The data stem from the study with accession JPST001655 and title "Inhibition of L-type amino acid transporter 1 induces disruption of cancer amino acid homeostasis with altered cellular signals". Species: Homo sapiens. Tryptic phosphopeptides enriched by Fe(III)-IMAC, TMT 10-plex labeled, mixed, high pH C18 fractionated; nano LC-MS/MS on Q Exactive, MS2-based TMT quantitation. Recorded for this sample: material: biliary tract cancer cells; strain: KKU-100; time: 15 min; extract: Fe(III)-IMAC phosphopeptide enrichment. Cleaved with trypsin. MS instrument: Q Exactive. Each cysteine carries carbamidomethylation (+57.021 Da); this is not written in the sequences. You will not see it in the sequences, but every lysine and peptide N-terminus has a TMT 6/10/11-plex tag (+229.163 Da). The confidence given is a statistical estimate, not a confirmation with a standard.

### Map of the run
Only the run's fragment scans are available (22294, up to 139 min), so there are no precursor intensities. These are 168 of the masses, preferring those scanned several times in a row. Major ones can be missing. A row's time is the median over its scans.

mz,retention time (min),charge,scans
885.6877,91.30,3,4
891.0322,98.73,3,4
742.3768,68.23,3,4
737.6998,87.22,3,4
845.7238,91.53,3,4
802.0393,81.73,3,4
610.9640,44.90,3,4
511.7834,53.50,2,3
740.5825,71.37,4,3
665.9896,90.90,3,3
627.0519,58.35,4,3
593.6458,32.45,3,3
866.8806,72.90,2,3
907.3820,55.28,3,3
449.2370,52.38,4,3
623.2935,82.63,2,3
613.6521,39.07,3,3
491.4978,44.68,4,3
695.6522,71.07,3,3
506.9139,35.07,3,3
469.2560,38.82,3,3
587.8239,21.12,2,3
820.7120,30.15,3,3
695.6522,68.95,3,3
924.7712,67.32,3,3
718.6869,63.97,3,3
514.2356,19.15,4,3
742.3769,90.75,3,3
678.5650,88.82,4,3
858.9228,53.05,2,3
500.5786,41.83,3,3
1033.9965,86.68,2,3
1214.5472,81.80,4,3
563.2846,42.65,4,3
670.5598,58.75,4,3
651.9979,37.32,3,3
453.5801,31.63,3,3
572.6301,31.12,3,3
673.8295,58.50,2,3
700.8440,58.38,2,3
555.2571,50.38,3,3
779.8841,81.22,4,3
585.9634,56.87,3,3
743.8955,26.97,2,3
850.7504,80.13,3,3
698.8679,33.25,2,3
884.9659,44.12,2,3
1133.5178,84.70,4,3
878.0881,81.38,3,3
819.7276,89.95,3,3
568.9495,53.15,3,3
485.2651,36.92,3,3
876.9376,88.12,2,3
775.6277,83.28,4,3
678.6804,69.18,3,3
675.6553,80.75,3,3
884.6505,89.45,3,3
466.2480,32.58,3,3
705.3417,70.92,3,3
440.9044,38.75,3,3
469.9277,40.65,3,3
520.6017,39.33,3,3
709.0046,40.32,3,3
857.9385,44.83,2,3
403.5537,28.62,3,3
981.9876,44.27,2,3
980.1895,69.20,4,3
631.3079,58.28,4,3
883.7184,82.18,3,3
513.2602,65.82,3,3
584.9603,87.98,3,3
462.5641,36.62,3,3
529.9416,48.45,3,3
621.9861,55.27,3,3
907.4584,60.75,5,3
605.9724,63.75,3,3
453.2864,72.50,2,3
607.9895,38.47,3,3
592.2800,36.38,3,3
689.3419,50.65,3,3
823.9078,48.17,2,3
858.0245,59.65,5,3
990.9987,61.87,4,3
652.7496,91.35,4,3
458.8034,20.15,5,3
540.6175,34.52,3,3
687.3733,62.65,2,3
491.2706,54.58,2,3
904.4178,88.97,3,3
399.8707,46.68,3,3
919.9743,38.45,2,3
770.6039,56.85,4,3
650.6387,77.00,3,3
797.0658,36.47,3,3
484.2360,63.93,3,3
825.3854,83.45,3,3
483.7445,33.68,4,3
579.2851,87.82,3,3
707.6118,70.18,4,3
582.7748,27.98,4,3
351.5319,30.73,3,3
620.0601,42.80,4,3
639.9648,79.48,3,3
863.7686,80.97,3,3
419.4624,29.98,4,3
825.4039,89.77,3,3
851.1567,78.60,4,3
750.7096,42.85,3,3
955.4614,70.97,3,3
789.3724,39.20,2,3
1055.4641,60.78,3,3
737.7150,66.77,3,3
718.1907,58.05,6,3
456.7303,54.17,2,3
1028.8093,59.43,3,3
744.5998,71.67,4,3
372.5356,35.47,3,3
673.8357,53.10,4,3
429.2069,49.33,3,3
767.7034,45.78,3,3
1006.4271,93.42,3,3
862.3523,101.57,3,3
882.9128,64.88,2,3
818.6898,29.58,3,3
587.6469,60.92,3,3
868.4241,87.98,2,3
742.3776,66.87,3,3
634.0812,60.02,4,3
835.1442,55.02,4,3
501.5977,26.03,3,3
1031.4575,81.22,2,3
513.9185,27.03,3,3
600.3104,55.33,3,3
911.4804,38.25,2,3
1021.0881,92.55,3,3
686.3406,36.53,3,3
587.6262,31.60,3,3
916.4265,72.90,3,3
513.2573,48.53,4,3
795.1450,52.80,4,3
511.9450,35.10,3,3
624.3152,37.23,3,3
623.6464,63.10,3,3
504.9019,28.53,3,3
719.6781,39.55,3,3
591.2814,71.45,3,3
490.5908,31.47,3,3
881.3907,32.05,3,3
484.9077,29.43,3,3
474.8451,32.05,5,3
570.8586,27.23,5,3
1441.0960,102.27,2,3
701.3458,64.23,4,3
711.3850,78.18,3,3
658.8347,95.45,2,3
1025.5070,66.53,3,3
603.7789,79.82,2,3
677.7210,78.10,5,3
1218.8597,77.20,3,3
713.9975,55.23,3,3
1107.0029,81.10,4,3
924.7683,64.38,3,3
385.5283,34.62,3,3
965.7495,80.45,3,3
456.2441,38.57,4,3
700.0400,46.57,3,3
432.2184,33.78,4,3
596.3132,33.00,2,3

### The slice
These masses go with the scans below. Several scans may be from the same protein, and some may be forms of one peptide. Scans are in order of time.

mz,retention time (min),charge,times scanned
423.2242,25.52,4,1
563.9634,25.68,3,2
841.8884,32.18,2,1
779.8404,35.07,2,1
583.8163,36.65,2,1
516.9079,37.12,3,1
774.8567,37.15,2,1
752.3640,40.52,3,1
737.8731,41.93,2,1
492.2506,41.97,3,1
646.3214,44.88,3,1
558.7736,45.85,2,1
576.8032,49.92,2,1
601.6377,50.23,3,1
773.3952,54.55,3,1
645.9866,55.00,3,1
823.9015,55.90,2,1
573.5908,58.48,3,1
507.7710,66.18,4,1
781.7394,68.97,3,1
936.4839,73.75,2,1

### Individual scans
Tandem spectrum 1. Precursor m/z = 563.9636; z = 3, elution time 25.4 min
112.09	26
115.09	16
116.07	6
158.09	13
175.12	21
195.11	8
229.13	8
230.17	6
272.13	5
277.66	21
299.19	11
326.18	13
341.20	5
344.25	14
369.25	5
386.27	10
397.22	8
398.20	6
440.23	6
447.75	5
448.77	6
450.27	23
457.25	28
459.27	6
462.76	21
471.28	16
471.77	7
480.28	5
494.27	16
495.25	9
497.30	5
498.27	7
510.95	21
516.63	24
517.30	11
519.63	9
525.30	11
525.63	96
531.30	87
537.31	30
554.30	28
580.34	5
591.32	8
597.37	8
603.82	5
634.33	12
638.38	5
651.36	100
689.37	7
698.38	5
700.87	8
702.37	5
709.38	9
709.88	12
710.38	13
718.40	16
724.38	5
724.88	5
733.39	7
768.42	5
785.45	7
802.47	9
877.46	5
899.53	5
Rank 1: RQT(+79.97)TSRPPPAGGR 0.95
From: Unconventional myosin-Ie (MYO1E, Q12965)
Labelled peaks:
y1+ 175.12
y5+ 457.25
y5++ 229.13
y6+ 554.30
y6++ 277.66
y7+ 651.36
y7++ 326.18
y9++ 447.75
y10++ 498.27
b1+ 386.27
y1-NH3+ 158.09
y3-NH3+ 272.13
y5-NH3+ 440.23
y7-NH3+ 634.33
y9-NH3+ 877.46
y12-H3PO4++ 603.82
b2-NH3+ 497.30
b3-H3PO4+ 597.37
b3-H3PO4++ 299.19
b5-H3PO4+ 785.45
b6-H3PO4++ 471.28
p-H3PO4+++ 531.30
int. PP 195.11
imm R-NH3 112.09
tag ion 230.17

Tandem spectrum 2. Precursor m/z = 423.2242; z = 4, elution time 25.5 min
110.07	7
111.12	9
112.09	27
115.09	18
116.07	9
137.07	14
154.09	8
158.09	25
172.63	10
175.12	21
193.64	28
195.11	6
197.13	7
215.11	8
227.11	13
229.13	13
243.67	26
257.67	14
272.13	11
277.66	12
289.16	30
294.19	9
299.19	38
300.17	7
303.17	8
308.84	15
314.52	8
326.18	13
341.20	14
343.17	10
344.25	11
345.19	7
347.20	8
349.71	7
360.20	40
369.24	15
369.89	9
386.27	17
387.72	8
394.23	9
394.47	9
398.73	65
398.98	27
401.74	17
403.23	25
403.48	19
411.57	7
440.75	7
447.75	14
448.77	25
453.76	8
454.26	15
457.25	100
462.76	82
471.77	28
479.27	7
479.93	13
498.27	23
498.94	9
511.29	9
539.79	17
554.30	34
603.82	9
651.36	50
The same neutral mass as scan 1, at another charge and at about the same time. The peaks in common include that scan's y5+, y5++, y6+, y6++, y7+, y7++, y9++ and y10++.
Rank 1: RQT(+79.97)TSRPPPAGGR 0.95
From: Unconventional myosin-Ie (MYO1E, Q12965)
Labelled peaks:
y1+ 175.12
y3+ 289.16
y4+ 360.20
y5+ 457.25
y5++ 229.13
y6+ 554.30
y6++ 277.66
y7+ 651.36
y7++ 326.18
y9++ 447.75
y10++ 498.27
b1+ 386.27
b1++ 193.64
b2++ 257.67
y1-NH3+ 158.09
y2-NH3+ 215.11
y3-NH3+ 272.13
y4-NH3+ 343.17
y11-H3PO4++ 539.79
y12-H3PO4++ 603.82
b3-H3PO4++ 299.19
b4-H3PO4++ 349.71
p-H3PO4++++ 398.73
int. PP 195.11
int. TSR 345.19
imm R-NH3 112.09
p-H3PO4++++ iso1 398.98

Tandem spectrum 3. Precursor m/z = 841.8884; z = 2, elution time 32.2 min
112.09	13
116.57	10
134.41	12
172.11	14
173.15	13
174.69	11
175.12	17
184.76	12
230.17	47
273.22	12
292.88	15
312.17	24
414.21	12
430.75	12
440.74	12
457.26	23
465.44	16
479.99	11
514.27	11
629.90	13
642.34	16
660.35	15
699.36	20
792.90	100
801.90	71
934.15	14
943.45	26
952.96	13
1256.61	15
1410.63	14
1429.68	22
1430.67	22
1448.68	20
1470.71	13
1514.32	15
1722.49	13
Rank 1: T(+79.97)GSGQGPSSTGQPGR 0.45 or TGS(+79.97)GQGPSSTGQPGR 0.40 or none of these 0.15
From: Protein AHNAK2 (AHNAK2, Q8IVF2)
Labelled peaks for the first candidate:
y1+ 175.12
y4+ 457.26
y5+ 514.27
y10+ 943.45
y3-NH3+ 312.17
b5-H3PO4+ 642.34
b6-H3PO4+ 699.36
b12-H3PO4+ 1256.61
p-H3PO4++ 792.90
imm R-NH3 112.09
tag ion 230.17

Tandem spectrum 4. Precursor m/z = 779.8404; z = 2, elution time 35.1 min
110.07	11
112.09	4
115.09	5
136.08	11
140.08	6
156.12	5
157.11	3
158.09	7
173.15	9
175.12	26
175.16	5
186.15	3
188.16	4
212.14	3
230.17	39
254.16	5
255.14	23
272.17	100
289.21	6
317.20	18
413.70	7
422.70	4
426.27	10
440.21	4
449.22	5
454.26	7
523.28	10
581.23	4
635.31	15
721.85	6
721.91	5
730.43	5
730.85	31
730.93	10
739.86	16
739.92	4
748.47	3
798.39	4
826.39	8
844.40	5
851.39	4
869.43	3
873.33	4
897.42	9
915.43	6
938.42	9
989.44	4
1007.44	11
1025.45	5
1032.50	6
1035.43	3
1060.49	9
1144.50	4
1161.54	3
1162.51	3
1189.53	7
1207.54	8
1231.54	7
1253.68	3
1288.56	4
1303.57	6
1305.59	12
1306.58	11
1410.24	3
Rank 1: SHS(+79.97)SSEAYEPR 0.95
From: Protein AHNAK2 (AHNAK2, Q8IVF2)
Labelled peaks:
y1+ 175.12
y2+ 272.17
y5+ 635.31
y7+ 851.39
y8+ 938.42
b1+ 317.20
b2+ 454.26
y1-H2O+ 157.11
y1-NH3+ 158.09
y2-H2O+ 254.16
y2-NH3+ 255.14
y9-H3PO4+ 1007.44
y10-H3PO4+ 1144.50
b3-H3PO4+ 523.28
b6-H3PO4+ 826.39
b6-H3PO4++ 413.70
b7-H3PO4+ 897.42
b7-H3PO4++ 449.22
b8-H3PO4+ 1060.49
b9-H3PO4+ 1189.53
a1+ 289.21
a2+ 426.27
p-H3PO4++ 730.85
imm H 110.07
imm R-NH3 112.09
imm Y 136.08
tag ion 230.17

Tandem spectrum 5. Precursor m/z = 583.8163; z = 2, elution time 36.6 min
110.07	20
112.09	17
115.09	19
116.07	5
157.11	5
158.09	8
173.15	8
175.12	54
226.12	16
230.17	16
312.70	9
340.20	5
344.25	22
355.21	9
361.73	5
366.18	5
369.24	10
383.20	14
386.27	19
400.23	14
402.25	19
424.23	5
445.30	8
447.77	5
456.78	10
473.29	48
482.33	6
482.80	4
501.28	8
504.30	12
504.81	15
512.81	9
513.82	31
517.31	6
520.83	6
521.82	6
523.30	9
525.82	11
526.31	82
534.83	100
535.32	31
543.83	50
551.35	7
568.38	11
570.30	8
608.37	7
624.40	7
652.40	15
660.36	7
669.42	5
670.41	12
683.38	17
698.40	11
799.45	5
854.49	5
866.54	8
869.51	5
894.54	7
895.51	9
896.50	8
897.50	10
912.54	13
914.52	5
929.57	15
Rank 1: RLS(+79.97)TPQR 0.90 or RLST(+79.97)PQR 0.10
From: Protein AHNAK2 (AHNAK2, Q8IVF2)
Labelled peaks for the first candidate:
y1+ 175.12
y3+ 400.23
y4+ 501.28
b1+ 386.27
y1-H2O+ 157.11
y1-NH3+ 158.09
y3-NH3+ 383.20
y5-H3PO4+ 570.30
y6-H3PO4+ 683.38
b2-NH3+ 482.33
b3-H3PO4+ 568.38
b4-H3PO4+ 669.42
b6-H3PO4+ 894.54
b6-H3PO4++ 447.77
p-H3PO4++ 534.83
imm R-NH3 112.09
tag ion 230.17

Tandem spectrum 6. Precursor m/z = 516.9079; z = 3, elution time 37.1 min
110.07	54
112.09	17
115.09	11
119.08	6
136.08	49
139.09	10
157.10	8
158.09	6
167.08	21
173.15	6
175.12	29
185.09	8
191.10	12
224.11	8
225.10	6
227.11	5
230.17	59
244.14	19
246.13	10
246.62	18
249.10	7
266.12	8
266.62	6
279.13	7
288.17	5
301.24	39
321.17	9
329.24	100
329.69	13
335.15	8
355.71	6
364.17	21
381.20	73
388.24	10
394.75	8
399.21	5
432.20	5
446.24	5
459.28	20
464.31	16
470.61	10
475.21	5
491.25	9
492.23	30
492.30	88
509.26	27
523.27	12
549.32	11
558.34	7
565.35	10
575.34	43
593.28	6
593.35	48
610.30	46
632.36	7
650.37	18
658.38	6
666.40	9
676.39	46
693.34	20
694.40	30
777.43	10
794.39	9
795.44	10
Rank 1: VYTTM(+15.99)TQHS(+79.97)R 0.99
From: Protein AHNAK2 (AHNAK2, Q8IVF2)
Labelled peaks:
y1+ 175.12
b1+ 329.24
b2+ 492.30
b3+ 593.35
b4+ 694.40
y1-NH3+ 158.09
y2-H3PO4+ 244.14
y3-H3PO4+ 381.20
y3-H3PO4++ 191.10
y4-H3PO4+ 509.26
y5-H3PO4+ 610.30
b3-H2O+ 575.34
b4-H2O+ 676.39
b5-CH4SO+ 777.43
a1+ 301.24
a2+ 464.31
a3+ 565.35
a4+ 666.40
int. QH 266.12
imm H 110.07
imm R-NH3 112.09
imm Y 136.08
tag ion 230.17

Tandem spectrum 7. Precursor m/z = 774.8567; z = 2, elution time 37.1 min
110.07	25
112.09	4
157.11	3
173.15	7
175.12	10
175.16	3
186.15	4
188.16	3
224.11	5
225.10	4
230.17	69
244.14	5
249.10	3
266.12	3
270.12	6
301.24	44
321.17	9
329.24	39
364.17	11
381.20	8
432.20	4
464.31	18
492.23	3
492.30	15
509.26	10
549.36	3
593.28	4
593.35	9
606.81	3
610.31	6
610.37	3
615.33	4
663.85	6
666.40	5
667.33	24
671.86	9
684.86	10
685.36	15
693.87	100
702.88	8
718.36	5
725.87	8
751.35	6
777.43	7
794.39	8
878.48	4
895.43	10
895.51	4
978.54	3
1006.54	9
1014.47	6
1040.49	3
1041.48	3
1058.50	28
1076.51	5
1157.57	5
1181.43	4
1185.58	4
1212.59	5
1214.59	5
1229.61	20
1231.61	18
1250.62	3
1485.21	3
Same neutral mass as scan 6, in a different charge state and at about the same time. Shared peaks include that scan's b1+, b2+, b3+ and y1+.
Rank 1: VYTTM(+15.99)TQHS(+79.97)R 0.95
From: Protein AHNAK2 (AHNAK2, Q8IVF2)
Labelled peaks:
y1+ 175.12
b1+ 329.24
b2+ 492.30
b3+ 593.35
y1-H2O+ 157.11
y2-H3PO4+ 244.14
y3-H3PO4+ 381.20
y4-H3PO4+ 509.26
y5-H3PO4+ 610.31
b5-CH4SO+ 777.43
b6-CH4SO+ 878.48
b7-CH4SO+ 1006.54
a1+ 301.24
a2+ 464.31
p-H3PO4++ 725.87
imm H 110.07
imm R-NH3 112.09
tag ion 230.17

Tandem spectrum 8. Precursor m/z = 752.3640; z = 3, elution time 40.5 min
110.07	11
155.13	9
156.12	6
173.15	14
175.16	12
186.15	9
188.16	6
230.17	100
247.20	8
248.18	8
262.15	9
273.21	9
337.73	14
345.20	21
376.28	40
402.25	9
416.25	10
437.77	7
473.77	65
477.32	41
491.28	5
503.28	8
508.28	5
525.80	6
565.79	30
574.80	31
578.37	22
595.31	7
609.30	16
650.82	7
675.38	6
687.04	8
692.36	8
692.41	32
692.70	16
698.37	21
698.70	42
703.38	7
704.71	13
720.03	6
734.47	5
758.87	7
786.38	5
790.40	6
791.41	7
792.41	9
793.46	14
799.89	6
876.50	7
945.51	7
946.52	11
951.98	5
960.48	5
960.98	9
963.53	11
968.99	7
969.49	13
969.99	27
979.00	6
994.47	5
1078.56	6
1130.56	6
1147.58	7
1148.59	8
Rank 1: DKEDSDS(+79.97)M(+15.99)TNTTK 0.50 or DKEDS(+79.97)DSM(+15.99)TNTTK 0.45
From: Protein AHNAK2 (AHNAK2, Q8IVF2)
Labelled peaks for the first candidate:
y1+ 376.28
y2+ 477.32
y3+ 578.37
y4+ 692.41
y5+ 793.46
b1+ 345.20
b3++ 416.25
b4+ 946.52
b4++ 473.77
b6+ 1148.59
b6++ 574.80
y4-NH3+ 675.38
y6-CH4SO+ 876.50
b5-H2O++ 508.28
b6-H2O+ 1130.56
b6-H2O++ 565.79
b7-H3PO4++ 609.30
tag ion 230.17

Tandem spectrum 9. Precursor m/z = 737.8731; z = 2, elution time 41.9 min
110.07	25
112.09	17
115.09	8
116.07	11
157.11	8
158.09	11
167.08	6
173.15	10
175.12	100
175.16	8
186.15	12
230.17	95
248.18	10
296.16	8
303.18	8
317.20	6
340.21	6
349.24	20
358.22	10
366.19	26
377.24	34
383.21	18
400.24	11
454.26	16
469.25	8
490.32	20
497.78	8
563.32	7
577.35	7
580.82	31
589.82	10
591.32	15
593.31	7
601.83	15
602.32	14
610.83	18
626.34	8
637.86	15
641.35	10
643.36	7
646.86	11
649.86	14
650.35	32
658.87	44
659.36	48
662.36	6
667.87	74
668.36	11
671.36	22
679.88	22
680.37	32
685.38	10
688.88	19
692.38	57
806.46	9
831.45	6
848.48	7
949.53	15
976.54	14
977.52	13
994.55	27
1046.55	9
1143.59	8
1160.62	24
Rank 1: FISDRES(+79.97)RR 0.99
From: Sodium-coupled neutral amino acid symporter 1 (SLC38A1, Q9H2H9)
Labelled peaks:
y1+ 175.12
b1+ 377.24
b2+ 490.32
b3+ 577.35
b4+ 692.38
b5+ 848.48
b6+ 977.52
y1-H2O+ 157.11
y1-NH3+ 158.09
y3-H3PO4+ 400.24
y5-H3PO4+ 685.38
b5-NH3+ 831.45
b7-H3PO4+ 1046.55
b8-H3PO4++ 601.83
a1+ 349.24
a6+ 949.53
p-H3PO4++ 688.88
imm R-NH3 112.09
tag ion 230.17

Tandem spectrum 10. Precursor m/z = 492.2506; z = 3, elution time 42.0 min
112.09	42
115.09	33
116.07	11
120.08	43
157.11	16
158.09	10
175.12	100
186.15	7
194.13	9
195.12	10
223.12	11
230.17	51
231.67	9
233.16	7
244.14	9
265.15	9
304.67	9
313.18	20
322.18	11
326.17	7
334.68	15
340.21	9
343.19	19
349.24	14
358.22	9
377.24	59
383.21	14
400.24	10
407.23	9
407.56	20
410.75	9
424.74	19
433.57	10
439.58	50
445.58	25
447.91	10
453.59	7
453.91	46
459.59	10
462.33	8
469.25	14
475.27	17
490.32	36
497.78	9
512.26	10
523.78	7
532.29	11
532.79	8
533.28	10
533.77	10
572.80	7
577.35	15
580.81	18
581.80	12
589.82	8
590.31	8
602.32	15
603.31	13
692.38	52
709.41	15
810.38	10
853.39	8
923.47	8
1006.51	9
Same neutral mass as scan 9, at another charge and at about the same time. Shared peaks include scan 9's b1+, b2+, b3+, b4+ and y1+.
Rank 1: FISDRES(+79.97)RR 0.99
From: Sodium-coupled neutral amino acid symporter 1 (SLC38A1, Q9H2H9)
Labelled peaks:
y1+ 175.12
b1+ 377.24
b2+ 490.32
b3+ 577.35
b4+ 692.38
b5++ 424.74
y1-H2O+ 157.11
y1-NH3+ 158.09
y3-H3PO4+ 400.24
y4-H3PO4++ 265.15
y5-H3PO4++ 343.19
b7-H3PO4++ 523.78
a1+ 349.24
a2+ 462.33
p-H3PO4+++ 459.59
imm R-NH3 112.09
imm F 120.08
tag ion 230.17

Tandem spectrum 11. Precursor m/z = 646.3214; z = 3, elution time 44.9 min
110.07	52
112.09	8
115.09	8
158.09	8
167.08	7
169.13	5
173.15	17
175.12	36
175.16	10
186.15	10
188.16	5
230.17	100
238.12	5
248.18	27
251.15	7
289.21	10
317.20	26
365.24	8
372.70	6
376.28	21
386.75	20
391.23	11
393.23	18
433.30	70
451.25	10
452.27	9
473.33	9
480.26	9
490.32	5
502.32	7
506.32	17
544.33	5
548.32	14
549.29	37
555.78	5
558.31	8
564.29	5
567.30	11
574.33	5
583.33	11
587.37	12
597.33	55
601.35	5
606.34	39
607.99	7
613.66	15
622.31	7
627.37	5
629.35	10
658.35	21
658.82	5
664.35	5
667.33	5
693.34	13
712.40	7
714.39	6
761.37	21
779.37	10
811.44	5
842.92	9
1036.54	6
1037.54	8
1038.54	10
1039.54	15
Rank 1: YLHS(+79.97)PESRPVTGER 0.90
From: Histone acetyltransferase KAT6B (KAT6B, Q8WYB5)
Labelled peaks:
y1+ 175.12
y6+ 658.35
y8++ 451.25
y10++ 564.29
b1+ 393.23
b2+ 506.32
y1-NH3+ 158.09
y10-NH3++ 555.78
y12-H3PO4++ 667.33
b4-H3PO4+ 712.40
a1+ 365.24
p-H3PO4+++ 613.66
imm H 110.07
imm R-NH3 112.09
tag ion 230.17

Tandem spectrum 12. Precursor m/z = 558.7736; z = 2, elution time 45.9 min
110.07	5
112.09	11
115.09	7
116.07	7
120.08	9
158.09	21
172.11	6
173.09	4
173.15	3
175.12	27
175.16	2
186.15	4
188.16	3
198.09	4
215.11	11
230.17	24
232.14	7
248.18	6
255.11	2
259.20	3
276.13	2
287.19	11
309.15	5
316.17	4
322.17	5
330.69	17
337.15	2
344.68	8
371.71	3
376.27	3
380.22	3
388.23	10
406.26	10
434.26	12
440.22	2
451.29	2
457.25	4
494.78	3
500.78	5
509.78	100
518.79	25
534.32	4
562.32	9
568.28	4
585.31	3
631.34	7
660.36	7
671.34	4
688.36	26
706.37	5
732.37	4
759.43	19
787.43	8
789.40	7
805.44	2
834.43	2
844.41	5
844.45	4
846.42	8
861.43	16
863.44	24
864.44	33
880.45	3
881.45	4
Rank 1: GFQS(+79.97)GVGR 0.99
From: Protein AHNAK2 (AHNAK2, Q8IVF2)
Labelled peaks:
y1+ 175.12
y2+ 232.14
y4+ 388.23
b1+ 287.19
b2+ 434.26
b3+ 562.32
y1-NH3+ 158.09
y2-NH3+ 215.11
y5-H3PO4+ 457.25
y6-H3PO4+ 585.31
y7-H3PO4+ 732.37
b4-H3PO4+ 631.34
b5-H3PO4+ 688.36
b6-H3PO4+ 787.43
b7-H3PO4+ 844.45
a1+ 259.20
a2+ 406.26
a3+ 534.32
p-H3PO4++ 509.78
int. FQ 276.13
imm R-NH3 112.09
imm F 120.08
tag ion 230.17

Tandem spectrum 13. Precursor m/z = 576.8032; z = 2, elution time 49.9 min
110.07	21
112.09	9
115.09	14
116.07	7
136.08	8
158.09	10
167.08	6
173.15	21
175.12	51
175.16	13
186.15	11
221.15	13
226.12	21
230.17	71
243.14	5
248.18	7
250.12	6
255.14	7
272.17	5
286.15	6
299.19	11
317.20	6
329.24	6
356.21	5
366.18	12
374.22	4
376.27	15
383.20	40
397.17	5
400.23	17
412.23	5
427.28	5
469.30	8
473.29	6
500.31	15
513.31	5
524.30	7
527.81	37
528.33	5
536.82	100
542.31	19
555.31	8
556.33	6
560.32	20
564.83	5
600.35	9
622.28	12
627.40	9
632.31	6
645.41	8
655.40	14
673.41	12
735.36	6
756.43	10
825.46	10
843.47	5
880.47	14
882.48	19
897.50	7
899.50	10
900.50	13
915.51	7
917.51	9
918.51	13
Rank 1: S(+79.97)GVSLPQR 0.90 or SGVS(+79.97)LPQR 0.10
From: Protein AHNAK2 (AHNAK2, Q8IVF2)
Labelled peaks for the first candidate:
y1+ 175.12
y3+ 400.23
y4+ 513.31
y5+ 600.35
y7+ 756.43
b1+ 397.17
y1-NH3+ 158.09
y2-NH3+ 286.15
y3-NH3+ 383.20
b2-H3PO4+ 356.21
b4-H3PO4+ 542.31
b4-H2O+ 622.28
b5-H3PO4+ 655.40
b5-H2O+ 735.36
p-H3PO4++ 527.81
imm R-NH3 112.09
tag ion 230.17

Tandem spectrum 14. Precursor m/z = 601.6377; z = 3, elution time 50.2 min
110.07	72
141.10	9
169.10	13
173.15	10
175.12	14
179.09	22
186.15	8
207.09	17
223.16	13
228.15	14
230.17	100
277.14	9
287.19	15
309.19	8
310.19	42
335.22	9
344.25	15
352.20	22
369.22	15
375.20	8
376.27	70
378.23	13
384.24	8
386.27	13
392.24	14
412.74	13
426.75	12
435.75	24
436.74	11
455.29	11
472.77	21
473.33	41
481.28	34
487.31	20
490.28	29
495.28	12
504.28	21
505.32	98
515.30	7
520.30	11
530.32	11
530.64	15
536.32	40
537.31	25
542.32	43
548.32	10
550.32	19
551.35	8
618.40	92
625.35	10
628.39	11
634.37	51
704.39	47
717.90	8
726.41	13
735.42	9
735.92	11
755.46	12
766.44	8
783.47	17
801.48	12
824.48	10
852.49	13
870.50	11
Rank 1: RS(+79.97)LTNS(+79.97)HLEK 0.98
From: Sodium-coupled neutral amino acid symporter 1 (SLC38A1, Q9H2H9)
Labelled peaks:
y1+ 376.27
y2+ 505.32
y3+ 618.40
y4+ 755.46
y4++ 378.23
b1+ 386.27
b2++ 277.14
y2-H2O+ 487.31
y5-H3PO4+ 824.48
y5-H3PO4++ 412.74
y7-H3PO4++ 520.30
b2-H3PO4+ 455.29
b2-H3PO4++ 228.15
b4-H3PO4++ 335.22
b4-H2O++ 375.20
b5-H3PO4+ 783.47
b5-H3PO4++ 392.24
imm H 110.07
tag ion 230.17

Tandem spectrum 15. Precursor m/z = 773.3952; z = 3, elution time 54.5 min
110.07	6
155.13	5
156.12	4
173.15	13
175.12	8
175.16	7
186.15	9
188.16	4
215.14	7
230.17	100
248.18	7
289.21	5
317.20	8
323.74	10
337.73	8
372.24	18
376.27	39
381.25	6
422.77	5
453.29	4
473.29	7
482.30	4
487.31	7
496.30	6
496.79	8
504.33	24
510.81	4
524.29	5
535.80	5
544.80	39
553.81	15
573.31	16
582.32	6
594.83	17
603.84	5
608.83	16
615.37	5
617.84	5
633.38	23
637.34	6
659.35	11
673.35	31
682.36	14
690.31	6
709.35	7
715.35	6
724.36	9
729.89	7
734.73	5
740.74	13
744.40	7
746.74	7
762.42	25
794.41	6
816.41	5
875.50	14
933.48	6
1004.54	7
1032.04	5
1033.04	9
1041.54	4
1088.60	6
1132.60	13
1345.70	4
Rank 1: SKS(+79.97)TEDGAELEEQK 0.70 or SKST(+79.97)EDGAELEEQK 0.25
From: Protein AHNAK2 (AHNAK2, Q8IVF2)
Labelled peaks for the first candidate:
y1+ 376.27
y2+ 504.33
y3+ 633.38
y4+ 762.42
y5+ 875.50
y6+ 1004.54
y8+ 1132.60
b1+ 317.20
b2++ 337.73
y3-H2O+ 615.37
y4-H2O+ 744.40
b3-H3PO4++ 372.24
b4-H3PO4++ 422.77
b6-H3PO4+ 1088.60
b6-H3PO4++ 544.80
b7-H3PO4++ 573.31
b8-H3PO4++ 608.83
b9-H3PO4+ 1345.70
b9-H3PO4++ 673.35
b10-H3PO4++ 729.89
b11-H3PO4++ 794.41
a1+ 289.21
p-H3PO4+++ 740.74
tag ion 230.17

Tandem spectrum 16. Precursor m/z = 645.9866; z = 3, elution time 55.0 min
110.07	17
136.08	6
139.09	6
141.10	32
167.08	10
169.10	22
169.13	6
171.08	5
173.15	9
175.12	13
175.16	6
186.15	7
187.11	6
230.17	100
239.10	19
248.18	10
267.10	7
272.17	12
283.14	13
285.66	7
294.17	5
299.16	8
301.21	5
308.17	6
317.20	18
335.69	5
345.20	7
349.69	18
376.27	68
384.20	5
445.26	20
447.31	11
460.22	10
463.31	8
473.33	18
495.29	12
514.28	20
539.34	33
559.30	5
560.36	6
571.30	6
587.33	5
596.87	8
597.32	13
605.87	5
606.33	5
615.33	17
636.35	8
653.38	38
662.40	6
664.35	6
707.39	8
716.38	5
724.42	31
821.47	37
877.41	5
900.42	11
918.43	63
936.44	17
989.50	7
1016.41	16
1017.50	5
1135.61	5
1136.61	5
Rank 1: SQS(+79.97)TTSDVPANYK 0.85 or SQST(+79.97)TSDVPANYK 0.10
From: TBC1 domain family member 22B (TBC1D22B, Q9NU19)
Labelled peaks for the first candidate:
y1+ 376.27
y2+ 539.34
y3+ 653.38
y4+ 724.42
y5+ 821.47
b1+ 317.20
b2+ 445.26
b7+ 1016.41
y3-NH3+ 636.35
y4-NH3+ 707.39
b3-H3PO4+ 514.28
b4-H3PO4+ 615.33
b5-H3PO4+ 716.38
b7-H3PO4+ 918.43
b8-H3PO4+ 1017.50
int. PA-CO 141.10
int. PA 169.10
int. PAN 283.14
imm Y 136.08
tag ion 230.17

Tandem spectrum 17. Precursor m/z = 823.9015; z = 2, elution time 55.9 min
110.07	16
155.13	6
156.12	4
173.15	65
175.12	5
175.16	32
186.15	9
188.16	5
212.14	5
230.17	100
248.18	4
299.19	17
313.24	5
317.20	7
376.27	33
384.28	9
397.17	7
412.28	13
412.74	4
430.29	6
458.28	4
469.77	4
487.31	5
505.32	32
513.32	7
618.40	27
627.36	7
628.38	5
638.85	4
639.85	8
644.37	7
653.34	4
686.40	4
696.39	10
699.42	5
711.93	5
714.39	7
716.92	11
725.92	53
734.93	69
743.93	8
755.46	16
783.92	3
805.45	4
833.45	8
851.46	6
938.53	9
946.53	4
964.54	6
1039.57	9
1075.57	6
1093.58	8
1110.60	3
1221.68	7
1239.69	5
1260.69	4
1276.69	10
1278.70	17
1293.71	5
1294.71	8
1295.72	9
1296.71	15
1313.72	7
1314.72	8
Against scan 14, the neutral mass is about 156.10 Da lighter. The peaks in common include scan 14's y1+, y2+, y3+ and y4+.
Rank 1: S(+79.97)LTNS(+79.97)HLEK 0.90 or SLT(+79.97)NS(+79.97)HLEK 0.10
From: Sodium-coupled neutral amino acid symporter 1 (SLC38A1, Q9H2H9)
Labelled peaks for the first candidate:
y1+ 376.27
y2+ 505.32
y3+ 618.40
y4+ 755.46
b1+ 397.17
y2-H2O+ 487.31
y5-H3PO4++ 412.74
y6-H3PO4+ 938.53
y6-H3PO4++ 469.77
y7-H3PO4+ 1039.57
b2-H3PO4+ 412.28
b3-H3PO4+ 513.32
b4-H3PO4+ 627.36
imm H 110.07
tag ion 230.17

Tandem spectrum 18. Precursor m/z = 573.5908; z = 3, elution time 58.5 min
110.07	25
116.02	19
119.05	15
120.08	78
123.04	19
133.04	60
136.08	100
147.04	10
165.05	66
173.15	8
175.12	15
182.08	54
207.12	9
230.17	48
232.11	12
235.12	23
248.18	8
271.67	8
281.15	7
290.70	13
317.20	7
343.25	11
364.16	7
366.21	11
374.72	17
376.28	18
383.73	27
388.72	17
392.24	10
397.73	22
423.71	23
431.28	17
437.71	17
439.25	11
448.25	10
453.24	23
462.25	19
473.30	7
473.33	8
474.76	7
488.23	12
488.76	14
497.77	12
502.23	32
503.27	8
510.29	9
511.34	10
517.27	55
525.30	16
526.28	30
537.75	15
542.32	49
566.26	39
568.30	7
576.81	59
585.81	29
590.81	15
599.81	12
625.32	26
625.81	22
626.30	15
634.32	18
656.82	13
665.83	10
Rank 1: SRS(+79.97)PHEAGFCVY 0.99
From: RNA-binding protein 12 (RBM12, Q9NTZ6)
Labelled peaks:
y1+ 182.08
y2+ 281.15
b1+ 317.20
b2+ 473.30
b5++ 437.71
b6++ 502.23
b7++ 537.75
b8++ 566.26
b3-H3PO4+ 542.32
b3-H3PO4++ 271.67
b5-H3PO4++ 388.72
b6-H3PO4++ 453.24
b7-H3PO4++ 488.76
b8-H3PO4++ 517.27
b9-H3PO4++ 590.81
int. PHE 364.16
imm H 110.07
imm F 120.08
imm C(cam) 133.04
imm Y 136.08
tag ion 230.17

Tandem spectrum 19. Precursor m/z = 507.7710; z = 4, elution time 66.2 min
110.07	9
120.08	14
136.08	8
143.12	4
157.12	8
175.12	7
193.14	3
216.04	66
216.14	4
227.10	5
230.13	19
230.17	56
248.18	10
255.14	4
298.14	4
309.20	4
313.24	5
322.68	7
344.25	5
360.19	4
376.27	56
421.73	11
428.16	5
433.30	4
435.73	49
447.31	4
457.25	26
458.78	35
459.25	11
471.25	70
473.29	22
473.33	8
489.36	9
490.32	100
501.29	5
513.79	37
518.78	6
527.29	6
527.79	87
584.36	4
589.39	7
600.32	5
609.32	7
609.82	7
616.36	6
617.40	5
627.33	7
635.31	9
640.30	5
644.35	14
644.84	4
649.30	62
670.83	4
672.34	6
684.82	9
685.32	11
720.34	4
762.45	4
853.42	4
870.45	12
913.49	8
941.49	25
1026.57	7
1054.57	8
Rank 1: REEPEALY(+79.97)AAVNK 0.99
From: Intersectin-2 (ITSN2, Q9NZM3)
Labelled peaks:
y1+ 376.27
y2+ 490.32
y3+ 589.39
b3+ 644.35
b3++ 322.68
b5+ 870.45
b5++ 435.73
b6+ 941.49
b6++ 471.25
b7+ 1054.57
b7++ 527.79
b8++ 649.30
b9++ 684.82
b10++ 720.34
y2-NH3+ 473.29
b3-NH3+ 627.33
b5-NH3+ 853.42
b7-H2O++ 518.78
b8-H2O++ 640.30
a3+ 616.36
a6+ 913.49
a7+ 1026.57
int. EP 227.10
int. PEA 298.14
int. ALY(+79.97) 428.16
imm Y 136.08
imm Y(ph) 216.04
tag ion 230.17
b9++ iso1 685.32

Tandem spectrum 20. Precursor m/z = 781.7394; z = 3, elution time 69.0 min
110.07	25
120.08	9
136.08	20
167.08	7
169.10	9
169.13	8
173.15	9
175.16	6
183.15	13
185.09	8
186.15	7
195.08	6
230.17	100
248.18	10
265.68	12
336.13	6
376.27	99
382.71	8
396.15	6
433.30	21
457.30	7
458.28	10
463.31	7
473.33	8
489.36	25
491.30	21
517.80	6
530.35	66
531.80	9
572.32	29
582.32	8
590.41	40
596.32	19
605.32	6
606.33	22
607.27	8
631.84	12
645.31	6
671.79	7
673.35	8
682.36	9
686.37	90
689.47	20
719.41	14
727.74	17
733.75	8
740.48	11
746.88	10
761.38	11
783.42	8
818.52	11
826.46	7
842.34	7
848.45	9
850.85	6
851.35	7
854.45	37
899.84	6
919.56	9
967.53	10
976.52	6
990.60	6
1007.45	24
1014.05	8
Rank 1: M(+15.99)S(+79.97)RPEAVQEATEVTLK 0.90
From: Protein AHNAK2 (AHNAK2, Q8IVF2)
Labelled peaks:
y1+ 376.27
y2+ 489.36
y3+ 590.41
y4+ 689.47
y5+ 818.52
y6+ 919.56
y7+ 990.60
tag ion 230.17

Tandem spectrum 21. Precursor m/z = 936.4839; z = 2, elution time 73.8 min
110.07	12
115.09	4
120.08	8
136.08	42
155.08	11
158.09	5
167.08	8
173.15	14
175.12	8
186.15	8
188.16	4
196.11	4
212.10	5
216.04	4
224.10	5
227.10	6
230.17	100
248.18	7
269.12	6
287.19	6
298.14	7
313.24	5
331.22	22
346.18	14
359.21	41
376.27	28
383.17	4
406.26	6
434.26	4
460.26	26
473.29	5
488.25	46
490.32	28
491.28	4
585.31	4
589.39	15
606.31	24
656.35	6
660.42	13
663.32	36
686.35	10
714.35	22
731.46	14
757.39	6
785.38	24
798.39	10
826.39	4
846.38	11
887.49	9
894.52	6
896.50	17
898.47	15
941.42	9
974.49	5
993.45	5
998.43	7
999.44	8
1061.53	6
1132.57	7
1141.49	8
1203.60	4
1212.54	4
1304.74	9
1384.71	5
Compared with scan 19, this peptide measures about 156.10 Da lighter. The peaks in common include that scan's y1+, y2+ and y3+. Shifted by that mass: scan 19's b3+ to 488.25 (b2+ here), b5+ to 714.35 (b4+ here), b6+ to 785.38 (b5+ here), b7+ to 898.47 (b6+ here).
Rank 1: EEPEALY(+79.97)AAVNK 0.99
From: Intersectin-2 (ITSN2, Q9NZM3)
Labelled peaks:
y1+ 376.27
y2+ 490.32
y3+ 589.39
y4+ 660.42
y5+ 731.46
y6+ 974.49
y10+ 1384.71
b1+ 359.21
b2+ 488.25
b3+ 585.31
b4+ 714.35
b5+ 785.38
b6+ 898.47
b7+ 1141.49
b8+ 1212.54
y2-NH3+ 473.29
a1+ 331.22
a2+ 460.26
a4+ 686.35
a5+ 757.39
p-H3PO4++ 887.49
int. EP 227.10
int. PEA 298.14
imm Y 136.08
imm Y(ph) 216.04
tag ion 230.17

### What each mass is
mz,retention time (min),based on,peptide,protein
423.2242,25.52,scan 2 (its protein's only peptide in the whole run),RQT(+79.97)TSRPPPAGGR,MYO1E (rests on one peptide)
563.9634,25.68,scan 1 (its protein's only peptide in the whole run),RQT(+79.97)TSRPPPAGGR,MYO1E (rests on one peptide)
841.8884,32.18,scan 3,T(+79.97)GSGQGPSSTGQPGR (site uncertain),AHNAK2
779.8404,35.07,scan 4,SHS(+79.97)SSEAYEPR,AHNAK2
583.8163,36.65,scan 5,RLS(+79.97)TPQR (site uncertain),AHNAK2
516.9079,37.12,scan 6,VYTTM(+15.99)TQHS(+79.97)R,AHNAK2
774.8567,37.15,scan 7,VYTTM(+15.99)TQHS(+79.97)R,AHNAK2
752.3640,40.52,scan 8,DKEDSDS(+79.97)M(+15.99)TNTTK (site uncertain),AHNAK2
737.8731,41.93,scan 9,FISDRES(+79.97)RR,SLC38A1
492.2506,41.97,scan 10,FISDRES(+79.97)RR,SLC38A1
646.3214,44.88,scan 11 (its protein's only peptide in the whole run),YLHS(+79.97)PESRPVTGER,KAT6B (rests on one peptide)
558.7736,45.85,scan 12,GFQS(+79.97)GVGR,AHNAK2
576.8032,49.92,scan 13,S(+79.97)GVSLPQR (site uncertain),AHNAK2
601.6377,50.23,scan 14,RS(+79.97)LTNS(+79.97)HLEK,SLC38A1
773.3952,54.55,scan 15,SKS(+79.97)TEDGAELEEQK (site uncertain),AHNAK2
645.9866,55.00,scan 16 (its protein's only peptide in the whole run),SQS(+79.97)TTSDVPANYK (site uncertain),TBC1D22B (rests on one peptide)
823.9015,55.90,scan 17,S(+79.97)LTNS(+79.97)HLEK (site uncertain),SLC38A1
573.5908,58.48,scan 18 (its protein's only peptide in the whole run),SRS(+79.97)PHEAGFCVY,RBM12 (rests on one peptide)
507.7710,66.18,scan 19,REEPEALY(+79.97)AAVNK,ITSN2
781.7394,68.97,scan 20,M(+15.99)S(+79.97)RPEAVQEATEVTLK,AHNAK2
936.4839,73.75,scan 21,EEPEALY(+79.97)AAVNK,ITSN2

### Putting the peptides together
- Scans 3, 4, 5, 6, 7, 8, 12, 13, 15 and 20: 9 peptides of Protein AHNAK2 (AHNAK2, Q8IVF2). These scans cover residues 101-116, 278-288, 330-352, 507-513, 635-647, 5036-5043, 5534-5543 and 5712-5725 of its 5795 residues.
- Scans 9, 10, 14 and 17: 3 peptides of Sodium-coupled neutral amino acid symporter 1 (SLC38A1, Q9H2H9). These scans cover residues 43-60 of its 487 residues.
- Scans 19 and 21: 2 peptides of Intersectin-2 (ITSN2, Q9NZM3). These scans cover residues 961-973 of its 1697 residues.